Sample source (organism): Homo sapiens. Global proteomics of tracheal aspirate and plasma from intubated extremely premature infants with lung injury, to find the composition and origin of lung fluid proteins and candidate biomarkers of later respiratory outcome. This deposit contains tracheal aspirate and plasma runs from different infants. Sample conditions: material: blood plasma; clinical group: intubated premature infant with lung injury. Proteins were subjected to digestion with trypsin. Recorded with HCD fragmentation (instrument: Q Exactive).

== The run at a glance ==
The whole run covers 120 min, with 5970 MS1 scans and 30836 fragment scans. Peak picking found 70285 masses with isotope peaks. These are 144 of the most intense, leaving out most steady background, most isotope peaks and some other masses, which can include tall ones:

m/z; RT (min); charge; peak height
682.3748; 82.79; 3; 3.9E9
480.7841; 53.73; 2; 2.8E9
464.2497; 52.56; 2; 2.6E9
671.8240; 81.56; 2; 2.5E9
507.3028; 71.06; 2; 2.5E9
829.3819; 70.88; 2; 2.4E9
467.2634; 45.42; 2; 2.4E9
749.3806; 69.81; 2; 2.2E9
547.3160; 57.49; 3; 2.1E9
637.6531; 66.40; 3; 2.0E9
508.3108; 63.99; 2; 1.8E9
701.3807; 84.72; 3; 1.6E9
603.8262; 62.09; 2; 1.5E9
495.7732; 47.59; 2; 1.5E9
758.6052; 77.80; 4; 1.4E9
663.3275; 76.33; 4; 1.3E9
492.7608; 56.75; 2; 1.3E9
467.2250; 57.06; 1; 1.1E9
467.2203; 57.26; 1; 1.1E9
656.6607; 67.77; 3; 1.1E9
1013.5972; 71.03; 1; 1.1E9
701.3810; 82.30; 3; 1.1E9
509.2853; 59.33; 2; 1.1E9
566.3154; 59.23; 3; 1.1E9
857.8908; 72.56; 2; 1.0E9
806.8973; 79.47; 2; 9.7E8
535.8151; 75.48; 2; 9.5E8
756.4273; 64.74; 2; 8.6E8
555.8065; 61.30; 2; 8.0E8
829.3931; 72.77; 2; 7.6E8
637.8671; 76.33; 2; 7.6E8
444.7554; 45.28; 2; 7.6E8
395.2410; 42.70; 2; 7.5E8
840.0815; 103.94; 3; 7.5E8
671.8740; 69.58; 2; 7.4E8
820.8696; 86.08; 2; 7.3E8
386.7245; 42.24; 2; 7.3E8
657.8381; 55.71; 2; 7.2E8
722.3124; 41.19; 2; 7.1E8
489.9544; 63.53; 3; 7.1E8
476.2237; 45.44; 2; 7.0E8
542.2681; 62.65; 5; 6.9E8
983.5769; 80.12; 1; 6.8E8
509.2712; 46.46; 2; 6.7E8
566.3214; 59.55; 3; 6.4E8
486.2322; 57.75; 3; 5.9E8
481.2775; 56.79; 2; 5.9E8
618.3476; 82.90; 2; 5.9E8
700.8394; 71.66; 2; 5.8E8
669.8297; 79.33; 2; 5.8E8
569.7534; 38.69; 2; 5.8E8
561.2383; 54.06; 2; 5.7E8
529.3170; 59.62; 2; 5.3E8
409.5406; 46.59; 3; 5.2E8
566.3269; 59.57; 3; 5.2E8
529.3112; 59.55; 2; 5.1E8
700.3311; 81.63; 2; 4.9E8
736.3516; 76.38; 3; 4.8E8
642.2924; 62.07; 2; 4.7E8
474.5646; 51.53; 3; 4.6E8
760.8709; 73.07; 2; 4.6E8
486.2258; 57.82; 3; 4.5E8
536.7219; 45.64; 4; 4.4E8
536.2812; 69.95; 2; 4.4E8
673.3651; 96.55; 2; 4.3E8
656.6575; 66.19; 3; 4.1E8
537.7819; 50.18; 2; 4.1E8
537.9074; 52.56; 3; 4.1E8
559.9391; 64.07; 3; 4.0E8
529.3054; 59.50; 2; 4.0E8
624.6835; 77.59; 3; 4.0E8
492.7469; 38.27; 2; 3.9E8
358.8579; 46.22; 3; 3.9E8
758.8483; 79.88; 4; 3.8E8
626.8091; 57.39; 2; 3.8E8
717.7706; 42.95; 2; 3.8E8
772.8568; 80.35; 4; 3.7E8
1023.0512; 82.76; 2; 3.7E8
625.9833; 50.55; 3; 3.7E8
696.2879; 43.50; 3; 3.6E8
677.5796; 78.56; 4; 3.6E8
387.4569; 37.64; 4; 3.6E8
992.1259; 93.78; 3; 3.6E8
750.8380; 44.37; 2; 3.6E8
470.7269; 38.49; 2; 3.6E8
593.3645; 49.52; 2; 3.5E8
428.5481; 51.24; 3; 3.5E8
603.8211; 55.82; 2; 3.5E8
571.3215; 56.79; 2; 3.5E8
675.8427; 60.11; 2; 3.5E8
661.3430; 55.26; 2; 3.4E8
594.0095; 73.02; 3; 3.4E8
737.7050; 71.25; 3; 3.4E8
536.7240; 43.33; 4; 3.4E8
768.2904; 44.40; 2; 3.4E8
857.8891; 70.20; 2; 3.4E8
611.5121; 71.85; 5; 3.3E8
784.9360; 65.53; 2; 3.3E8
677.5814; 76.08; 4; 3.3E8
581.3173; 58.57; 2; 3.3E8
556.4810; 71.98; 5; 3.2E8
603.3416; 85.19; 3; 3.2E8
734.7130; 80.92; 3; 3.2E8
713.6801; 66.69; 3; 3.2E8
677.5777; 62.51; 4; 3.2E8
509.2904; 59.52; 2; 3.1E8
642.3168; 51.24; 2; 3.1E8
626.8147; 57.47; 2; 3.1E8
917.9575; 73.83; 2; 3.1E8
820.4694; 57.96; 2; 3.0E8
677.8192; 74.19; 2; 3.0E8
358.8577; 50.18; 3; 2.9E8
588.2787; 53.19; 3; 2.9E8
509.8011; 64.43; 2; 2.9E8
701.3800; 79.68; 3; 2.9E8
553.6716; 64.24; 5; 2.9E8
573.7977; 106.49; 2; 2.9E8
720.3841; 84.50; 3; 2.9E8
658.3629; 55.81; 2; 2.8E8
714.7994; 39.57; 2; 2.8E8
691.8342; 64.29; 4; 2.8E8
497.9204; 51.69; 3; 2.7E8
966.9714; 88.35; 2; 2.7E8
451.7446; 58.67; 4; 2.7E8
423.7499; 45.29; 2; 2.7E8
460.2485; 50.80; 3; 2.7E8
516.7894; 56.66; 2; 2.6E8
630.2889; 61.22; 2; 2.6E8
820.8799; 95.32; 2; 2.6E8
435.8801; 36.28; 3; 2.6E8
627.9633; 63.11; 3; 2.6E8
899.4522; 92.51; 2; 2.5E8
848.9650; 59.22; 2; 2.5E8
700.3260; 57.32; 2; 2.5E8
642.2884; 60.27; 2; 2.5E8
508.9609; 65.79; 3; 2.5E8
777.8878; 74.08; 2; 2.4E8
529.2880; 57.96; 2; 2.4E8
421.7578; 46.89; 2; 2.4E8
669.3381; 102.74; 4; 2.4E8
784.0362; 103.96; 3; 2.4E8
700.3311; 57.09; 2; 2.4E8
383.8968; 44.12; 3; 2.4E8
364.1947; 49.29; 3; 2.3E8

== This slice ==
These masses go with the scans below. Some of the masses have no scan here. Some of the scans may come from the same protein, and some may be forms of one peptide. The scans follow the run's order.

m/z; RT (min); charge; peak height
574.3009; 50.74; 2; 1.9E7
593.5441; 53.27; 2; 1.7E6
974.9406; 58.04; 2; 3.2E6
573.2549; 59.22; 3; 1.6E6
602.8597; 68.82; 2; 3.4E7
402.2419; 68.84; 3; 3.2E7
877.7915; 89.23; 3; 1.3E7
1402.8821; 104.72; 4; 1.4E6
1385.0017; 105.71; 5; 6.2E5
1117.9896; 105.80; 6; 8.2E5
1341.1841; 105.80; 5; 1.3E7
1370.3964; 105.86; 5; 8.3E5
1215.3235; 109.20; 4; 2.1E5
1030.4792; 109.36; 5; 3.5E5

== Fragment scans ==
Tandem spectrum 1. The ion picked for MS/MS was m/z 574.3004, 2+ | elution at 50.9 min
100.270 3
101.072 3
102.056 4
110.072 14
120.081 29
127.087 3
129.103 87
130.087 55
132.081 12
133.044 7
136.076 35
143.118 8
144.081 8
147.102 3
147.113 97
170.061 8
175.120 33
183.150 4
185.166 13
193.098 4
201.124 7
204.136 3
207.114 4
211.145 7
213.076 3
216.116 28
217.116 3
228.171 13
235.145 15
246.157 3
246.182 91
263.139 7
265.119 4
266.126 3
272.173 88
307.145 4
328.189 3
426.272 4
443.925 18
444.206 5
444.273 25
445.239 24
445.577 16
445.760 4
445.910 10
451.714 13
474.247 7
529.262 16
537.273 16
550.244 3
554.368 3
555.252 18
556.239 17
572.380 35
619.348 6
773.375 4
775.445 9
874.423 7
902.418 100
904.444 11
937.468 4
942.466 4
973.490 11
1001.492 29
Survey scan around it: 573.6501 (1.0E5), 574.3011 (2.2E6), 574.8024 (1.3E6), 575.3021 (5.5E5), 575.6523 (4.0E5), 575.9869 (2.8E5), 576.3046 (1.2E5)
Peptide matches: {"(cam)-WERPFEVK": "about even", "WE(cam)RPFEVK": "less likely"}
Positional isomers that this scan does not fully resolve.
Identified fragments for the leading candidate:
100.270 3 unknown
101.072 3 unknown
102.056 4 immonium E
110.072 14 unknown
120.081 29 immonium F
127.087 3 unknown
129.103 87 y1-H2O
130.087 55 y1-NH3
132.081 12 unknown
133.044 7 unknown
136.076 35 unknown
143.118 8 unknown
144.081 8 unknown
147.102 3 unknown
147.113 97 y1
170.061 8 unknown
175.120 33 unknown
183.150 4 unknown
185.166 13 unknown
193.098 4 unknown
201.124 7 unknown
204.136 3 unknown
207.114 4 unknown
211.145 7 unknown
213.076 3 unknown
216.116 28 a1
217.116 3 unknown
228.171 13 y2-H2O
235.145 15 unknown
246.157 3 unknown
246.182 91 y2
263.139 7 unknown
265.119 4 unknown
266.126 3 unknown
272.173 88 unknown
307.145 4 unknown
328.189 3 unknown
426.272 4 unknown
443.925 18 unknown
444.206 5 unknown
444.273 25 unknown
445.239 24 unknown
445.577 16 unknown
445.760 4 unknown
445.910 10 unknown
451.714 13 b6^2
474.247 7 unknown
529.262 16 unknown
537.273 16 unknown
550.244 3 unknown
554.368 3 unknown
555.252 18 unknown
556.239 17 unknown
572.380 35 unknown
619.348 6 y5
773.375 4 b5
775.445 9 y6
874.423 7 a6
902.418 100 b6
904.444 11 unknown
937.468 4 unknown
942.466 4 unknown
973.490 11 a7
1001.492 29 b7

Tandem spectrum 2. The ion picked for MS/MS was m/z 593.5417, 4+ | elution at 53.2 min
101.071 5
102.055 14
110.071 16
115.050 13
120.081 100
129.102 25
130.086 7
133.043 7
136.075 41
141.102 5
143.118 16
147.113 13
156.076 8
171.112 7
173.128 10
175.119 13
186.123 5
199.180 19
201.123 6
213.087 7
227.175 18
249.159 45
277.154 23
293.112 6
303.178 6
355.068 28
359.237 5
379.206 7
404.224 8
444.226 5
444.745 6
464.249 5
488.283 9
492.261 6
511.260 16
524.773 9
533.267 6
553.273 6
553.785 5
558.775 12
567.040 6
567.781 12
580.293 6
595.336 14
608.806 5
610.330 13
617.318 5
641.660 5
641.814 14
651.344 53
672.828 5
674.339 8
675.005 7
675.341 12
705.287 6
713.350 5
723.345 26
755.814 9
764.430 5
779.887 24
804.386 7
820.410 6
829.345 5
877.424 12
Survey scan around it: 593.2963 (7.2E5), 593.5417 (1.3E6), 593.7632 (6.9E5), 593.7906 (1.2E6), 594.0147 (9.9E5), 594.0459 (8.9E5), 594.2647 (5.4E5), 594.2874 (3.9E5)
Peptide matches: {"KLYH(cam)SEAFTVNFGDTEEAKK": "less likely", "K(cam)LYHSEAFTVNFGDTEEAKK": "less likely", "(cam)-KLYHSEAFTVNFGDTEEAKK": "less likely", "KLYHSE(cam)AFTVNFGDTEEAKK": "less likely"}
Positional isomers that this scan does not fully resolve.
Identified fragments for the leading candidate:
101.071 5 unknown
102.055 14 immonium E
110.071 16 immonium H
115.050 13 unknown
120.081 100 immonium F
129.102 25 y1-H2O
130.086 7 y1-NH3
133.043 7 unknown
136.075 41 immonium Y
141.102 5 unknown
143.118 16 unknown
147.113 13 y1
156.076 8 unknown
171.112 7 unknown
173.128 10 unknown
175.119 13 unknown
186.123 5 unknown
199.180 19 unknown
201.123 6 unknown
213.087 7 unknown
227.175 18 unknown
249.159 45 unknown
277.154 23 unknown
293.112 6 unknown
303.178 6 unknown
355.068 28 unknown
359.237 5 unknown
379.206 7 unknown
404.224 8 unknown
444.226 5 unknown
444.745 6 unknown
464.249 5 unknown
488.283 9 unknown
492.261 6 unknown
511.260 16 unknown
524.773 9 unknown
533.267 6 unknown
553.273 6 unknown
553.785 5 unknown
558.775 12 b9-H2O^2
567.040 6 unknown
567.781 12 b9^2
580.293 6 unknown
595.336 14 unknown
608.806 5 b10-NH3^2
610.330 13 unknown
617.318 5 b10^2
641.660 5 unknown
641.814 14 unknown
651.344 53 unknown
672.828 5 unknown
674.339 8 b11^2
675.005 7 unknown
675.341 12 unknown
705.287 6 unknown
713.350 5 unknown
723.345 26 unknown
755.814 9 unknown
764.430 5 unknown
779.887 24 unknown
804.386 7 unknown
820.410 6 y7
829.345 5 unknown
877.424 12 y8

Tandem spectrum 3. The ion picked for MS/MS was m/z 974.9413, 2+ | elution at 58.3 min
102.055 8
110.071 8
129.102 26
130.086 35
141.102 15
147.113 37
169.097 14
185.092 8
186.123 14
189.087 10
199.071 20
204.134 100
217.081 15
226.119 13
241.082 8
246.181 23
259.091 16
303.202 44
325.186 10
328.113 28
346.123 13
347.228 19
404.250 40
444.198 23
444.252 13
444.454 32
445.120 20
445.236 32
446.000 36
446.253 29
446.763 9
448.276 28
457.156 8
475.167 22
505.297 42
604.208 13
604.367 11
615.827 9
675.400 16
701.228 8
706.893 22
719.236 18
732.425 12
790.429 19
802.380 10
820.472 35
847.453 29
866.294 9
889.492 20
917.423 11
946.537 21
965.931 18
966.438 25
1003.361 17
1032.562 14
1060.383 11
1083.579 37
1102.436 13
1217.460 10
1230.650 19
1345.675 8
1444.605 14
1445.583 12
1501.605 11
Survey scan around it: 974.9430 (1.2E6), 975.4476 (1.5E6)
Peptide matches: not identified

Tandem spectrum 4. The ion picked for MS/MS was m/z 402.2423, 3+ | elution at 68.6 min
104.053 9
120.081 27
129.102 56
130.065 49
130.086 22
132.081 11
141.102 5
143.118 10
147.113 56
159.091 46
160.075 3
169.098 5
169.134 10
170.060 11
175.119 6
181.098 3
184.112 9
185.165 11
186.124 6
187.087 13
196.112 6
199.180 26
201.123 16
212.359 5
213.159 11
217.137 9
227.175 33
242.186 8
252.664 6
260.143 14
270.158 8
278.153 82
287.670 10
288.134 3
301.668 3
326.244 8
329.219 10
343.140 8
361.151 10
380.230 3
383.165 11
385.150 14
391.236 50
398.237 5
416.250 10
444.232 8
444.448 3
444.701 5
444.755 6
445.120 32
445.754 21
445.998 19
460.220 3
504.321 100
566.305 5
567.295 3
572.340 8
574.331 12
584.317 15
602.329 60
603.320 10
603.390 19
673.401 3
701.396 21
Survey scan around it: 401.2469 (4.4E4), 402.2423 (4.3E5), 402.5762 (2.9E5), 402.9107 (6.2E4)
Peptide matches: {"KLSSWVLLMK": "almost certain"}
Identified fragments:
104.053 9 immonium M
120.081 27 unknown
129.102 56 y1-H2O
130.065 49 unknown
130.086 22 y1-NH3
132.081 11 unknown
141.102 5 unknown
143.118 10 unknown
147.113 56 y1
159.091 46 immonium W
160.075 3 unknown
169.098 5 unknown
169.134 10 unknown
170.060 11 unknown
175.119 6 unknown
181.098 3 unknown
184.112 9 unknown
185.165 11 int. VL-CO
186.124 6 unknown
187.087 13 unknown
196.112 6 unknown
199.180 26 int. LL-CO
201.123 16 int. LS
212.359 5 unknown
213.159 11 int. VL
217.137 9 unknown
227.175 33 int. LL
242.186 8 b2
252.664 6 y4^2
260.143 14 y2-H2O
270.158 8 unknown
278.153 82 y2
287.670 10 unknown
288.134 3 unknown
301.668 3 b5^2
326.244 8 int. VLL
329.219 10 b3
343.140 8 int. SSW-H2O
361.151 10 int. SSW
380.230 3 unknown
383.165 11 unknown
385.150 14 unknown
391.236 50 y3
398.237 5 b4-H2O
416.250 10 b4
444.232 8 unknown
444.448 3 unknown
444.701 5 unknown
444.755 6 unknown
445.120 32 unknown
445.754 21 unknown
445.998 19 unknown
460.220 3 int. SSWV
504.321 100 y4
566.305 5 unknown
567.295 3 unknown
572.340 8 unknown
574.331 12 a5
584.317 15 b5-H2O
602.329 60 b5
603.320 10 unknown
603.390 19 y5
673.401 3 a6
701.396 21 b6

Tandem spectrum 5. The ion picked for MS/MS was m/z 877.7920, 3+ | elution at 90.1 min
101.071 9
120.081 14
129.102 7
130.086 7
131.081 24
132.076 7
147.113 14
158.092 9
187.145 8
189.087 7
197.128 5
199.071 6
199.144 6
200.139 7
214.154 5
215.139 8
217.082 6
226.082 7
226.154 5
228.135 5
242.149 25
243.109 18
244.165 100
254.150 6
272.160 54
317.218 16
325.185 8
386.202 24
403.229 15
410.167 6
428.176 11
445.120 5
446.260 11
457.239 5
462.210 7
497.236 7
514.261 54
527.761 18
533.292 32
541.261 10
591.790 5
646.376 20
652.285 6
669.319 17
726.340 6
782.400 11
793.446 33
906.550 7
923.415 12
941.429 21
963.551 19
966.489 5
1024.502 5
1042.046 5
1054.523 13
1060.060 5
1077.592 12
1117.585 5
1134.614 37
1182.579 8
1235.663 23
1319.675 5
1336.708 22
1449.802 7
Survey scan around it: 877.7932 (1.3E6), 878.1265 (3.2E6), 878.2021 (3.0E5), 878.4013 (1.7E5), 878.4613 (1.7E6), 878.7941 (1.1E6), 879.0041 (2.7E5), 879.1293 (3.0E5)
Peptide matches: {"(cam)-TLNQPDSQLQLTTGNGLFLSEGLK": "about even"}
Identified fragments:
101.071 9 immonium Q
120.081 14 immonium F
129.102 7 y1-H2O
130.086 7 y1-NH3
131.081 24 a1
132.076 7 unknown
147.113 14 y1
158.092 9 unknown
187.145 8 int. LT-CO
189.087 7 int. SE-CO
197.128 5 int. LT-H2O
199.071 6 int. SE-H2O
199.144 6 unknown
200.139 7 int. LN-CO
214.154 5 int. QL-CO
215.139 8 int. LT
217.082 6 int. SE
226.082 7 unknown
226.154 5 unknown
228.135 5 int. LN
242.149 25 int. QL
243.109 18 int. NQ
244.165 100 a2
254.150 6 b2-H2O
272.160 54 b2
317.218 16 y3
325.185 8 unknown
386.202 24 b3
403.229 15 unknown
410.167 6 unknown
428.176 11 int. QPDS
445.120 5 unknown
446.260 11 y4
457.239 5 int. SQLQ
462.210 7 unknown
497.236 7 b4-NH3
514.261 54 b4
527.761 18 unknown
533.292 32 y5
541.261 10 int. PDSQL
591.790 5 unknown
646.376 20 y6
652.285 6 unknown
669.319 17 int. PDSQLQ
726.340 6 b6
782.400 11 unknown
793.446 33 y7
906.550 7 unknown
923.415 12 b8-H2O
941.429 21 b8
963.551 19 y9
966.489 5 unknown
1024.502 5 unknown
1042.046 5 unknown
1054.523 13 b9
1060.060 5 unknown
1077.592 12 y10
1117.585 5 y11-NH3
1134.614 37 y11
1182.579 8 b10
1235.663 23 y12
1319.675 5 y13-NH3
1336.708 22 y13
1449.802 7 y14

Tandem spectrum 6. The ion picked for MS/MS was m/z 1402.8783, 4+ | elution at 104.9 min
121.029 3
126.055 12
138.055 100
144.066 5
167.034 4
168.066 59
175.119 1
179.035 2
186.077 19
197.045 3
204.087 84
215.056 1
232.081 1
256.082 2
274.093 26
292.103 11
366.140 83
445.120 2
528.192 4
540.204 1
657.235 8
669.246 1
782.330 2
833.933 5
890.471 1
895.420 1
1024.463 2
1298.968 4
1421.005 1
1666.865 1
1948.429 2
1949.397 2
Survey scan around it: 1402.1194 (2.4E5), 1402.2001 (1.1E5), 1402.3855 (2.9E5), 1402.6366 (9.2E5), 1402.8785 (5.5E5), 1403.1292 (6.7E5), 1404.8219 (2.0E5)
Peptide matches: not identified

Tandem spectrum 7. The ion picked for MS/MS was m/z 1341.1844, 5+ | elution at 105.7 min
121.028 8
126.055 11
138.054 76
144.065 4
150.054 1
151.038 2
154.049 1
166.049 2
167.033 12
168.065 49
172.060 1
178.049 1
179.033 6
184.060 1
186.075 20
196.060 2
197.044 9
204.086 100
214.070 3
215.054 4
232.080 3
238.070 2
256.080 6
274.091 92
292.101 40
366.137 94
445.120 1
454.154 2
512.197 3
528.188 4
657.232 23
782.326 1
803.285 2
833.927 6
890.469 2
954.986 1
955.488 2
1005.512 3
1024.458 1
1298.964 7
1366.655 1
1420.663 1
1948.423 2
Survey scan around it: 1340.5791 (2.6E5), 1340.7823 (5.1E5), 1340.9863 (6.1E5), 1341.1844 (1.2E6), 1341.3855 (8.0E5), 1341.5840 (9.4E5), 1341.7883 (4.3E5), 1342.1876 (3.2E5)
Peptide matches: unknown

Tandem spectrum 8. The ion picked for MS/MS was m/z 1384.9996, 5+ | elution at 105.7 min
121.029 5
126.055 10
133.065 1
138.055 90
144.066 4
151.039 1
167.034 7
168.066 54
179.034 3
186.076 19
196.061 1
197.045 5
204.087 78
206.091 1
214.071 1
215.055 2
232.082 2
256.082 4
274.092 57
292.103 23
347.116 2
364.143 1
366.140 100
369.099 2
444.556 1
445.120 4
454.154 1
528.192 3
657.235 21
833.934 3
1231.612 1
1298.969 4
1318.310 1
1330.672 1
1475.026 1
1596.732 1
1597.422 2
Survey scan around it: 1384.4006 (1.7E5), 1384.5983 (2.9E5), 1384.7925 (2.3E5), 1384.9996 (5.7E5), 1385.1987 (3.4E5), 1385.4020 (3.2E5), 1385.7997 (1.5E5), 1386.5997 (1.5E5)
Peptide matches: unidentified

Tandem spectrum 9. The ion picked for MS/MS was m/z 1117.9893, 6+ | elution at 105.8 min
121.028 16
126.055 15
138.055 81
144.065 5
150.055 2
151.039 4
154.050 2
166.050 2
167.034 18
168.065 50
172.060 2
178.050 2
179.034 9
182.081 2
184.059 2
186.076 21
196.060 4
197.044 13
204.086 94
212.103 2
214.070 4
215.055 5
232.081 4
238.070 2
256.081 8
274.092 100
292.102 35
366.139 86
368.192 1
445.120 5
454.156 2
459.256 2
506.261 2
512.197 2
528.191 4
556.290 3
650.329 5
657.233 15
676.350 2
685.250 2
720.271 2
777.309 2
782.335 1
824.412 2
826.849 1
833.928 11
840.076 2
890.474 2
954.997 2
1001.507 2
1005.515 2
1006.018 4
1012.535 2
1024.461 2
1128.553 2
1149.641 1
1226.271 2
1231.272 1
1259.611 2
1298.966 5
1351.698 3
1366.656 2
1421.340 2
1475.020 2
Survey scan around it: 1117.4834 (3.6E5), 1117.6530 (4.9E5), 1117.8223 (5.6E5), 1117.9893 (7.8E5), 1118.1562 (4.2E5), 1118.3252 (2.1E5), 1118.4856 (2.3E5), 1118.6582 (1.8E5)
Peptide matches: unassigned

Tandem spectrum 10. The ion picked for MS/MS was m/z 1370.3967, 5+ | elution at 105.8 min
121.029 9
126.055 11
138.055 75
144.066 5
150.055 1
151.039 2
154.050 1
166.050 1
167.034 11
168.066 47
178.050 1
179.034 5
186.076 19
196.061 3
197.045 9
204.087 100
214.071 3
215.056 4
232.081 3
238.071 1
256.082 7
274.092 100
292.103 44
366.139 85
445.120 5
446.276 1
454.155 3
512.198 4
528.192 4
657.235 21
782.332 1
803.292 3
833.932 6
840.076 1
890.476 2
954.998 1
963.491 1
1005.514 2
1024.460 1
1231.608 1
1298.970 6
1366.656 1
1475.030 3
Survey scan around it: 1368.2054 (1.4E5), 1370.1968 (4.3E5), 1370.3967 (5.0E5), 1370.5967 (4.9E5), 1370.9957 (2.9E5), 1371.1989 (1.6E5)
Peptide matches: unassigned

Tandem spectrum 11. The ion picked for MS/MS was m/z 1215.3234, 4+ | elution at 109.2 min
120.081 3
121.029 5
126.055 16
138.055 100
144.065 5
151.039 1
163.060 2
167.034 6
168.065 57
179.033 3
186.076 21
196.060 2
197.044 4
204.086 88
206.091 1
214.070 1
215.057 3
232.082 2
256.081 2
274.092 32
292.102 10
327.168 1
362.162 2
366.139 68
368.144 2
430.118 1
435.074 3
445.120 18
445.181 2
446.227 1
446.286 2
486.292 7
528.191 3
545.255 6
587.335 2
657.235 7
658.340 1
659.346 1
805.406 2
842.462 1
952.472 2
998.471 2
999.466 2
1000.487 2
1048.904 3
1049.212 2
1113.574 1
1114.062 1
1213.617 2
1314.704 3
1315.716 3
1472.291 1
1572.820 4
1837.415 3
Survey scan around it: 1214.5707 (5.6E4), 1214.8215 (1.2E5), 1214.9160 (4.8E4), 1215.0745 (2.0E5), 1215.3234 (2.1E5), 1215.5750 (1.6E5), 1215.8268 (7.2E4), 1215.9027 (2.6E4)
Peptide matches: unidentified

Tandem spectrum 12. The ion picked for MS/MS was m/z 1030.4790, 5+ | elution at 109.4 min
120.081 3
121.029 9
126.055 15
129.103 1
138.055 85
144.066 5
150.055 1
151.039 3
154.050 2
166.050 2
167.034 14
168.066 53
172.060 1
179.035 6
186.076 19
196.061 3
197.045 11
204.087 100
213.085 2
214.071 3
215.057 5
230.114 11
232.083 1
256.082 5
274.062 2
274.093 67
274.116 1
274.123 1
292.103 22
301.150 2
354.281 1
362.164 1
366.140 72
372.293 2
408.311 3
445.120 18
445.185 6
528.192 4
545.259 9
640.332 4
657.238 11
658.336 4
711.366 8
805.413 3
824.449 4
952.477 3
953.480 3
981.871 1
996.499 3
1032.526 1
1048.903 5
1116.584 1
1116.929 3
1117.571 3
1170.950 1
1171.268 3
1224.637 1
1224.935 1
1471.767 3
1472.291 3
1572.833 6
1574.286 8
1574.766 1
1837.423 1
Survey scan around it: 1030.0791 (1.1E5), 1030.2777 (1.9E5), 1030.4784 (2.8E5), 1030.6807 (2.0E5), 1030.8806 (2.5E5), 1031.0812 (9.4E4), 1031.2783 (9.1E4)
Peptide matches: none found

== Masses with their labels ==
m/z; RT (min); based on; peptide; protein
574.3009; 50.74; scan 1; (cam)-WERPFEVK (only a guess); SERPINA1, if the peptide is right
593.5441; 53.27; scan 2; KLYH(cam)SEAFTVNFGDTEEAKK (only a guess); SERPINA1, if the peptide is right
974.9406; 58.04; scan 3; unknown; -
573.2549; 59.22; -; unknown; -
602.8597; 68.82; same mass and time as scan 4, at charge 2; KLSSWVLLMK; SERPINA1
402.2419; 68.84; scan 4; KLSSWVLLMK; SERPINA1
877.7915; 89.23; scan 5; (cam)-TLNQPDSQLQLTTGNGLFLSEGLK (uncertain); SERPINA1, if the peptide is right
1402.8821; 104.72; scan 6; unknown; -
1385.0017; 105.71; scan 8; unknown; -
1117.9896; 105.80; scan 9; unknown; -
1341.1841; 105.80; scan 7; unknown; -
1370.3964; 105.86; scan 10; unknown; -
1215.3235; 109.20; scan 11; unknown; -
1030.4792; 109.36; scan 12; unknown; -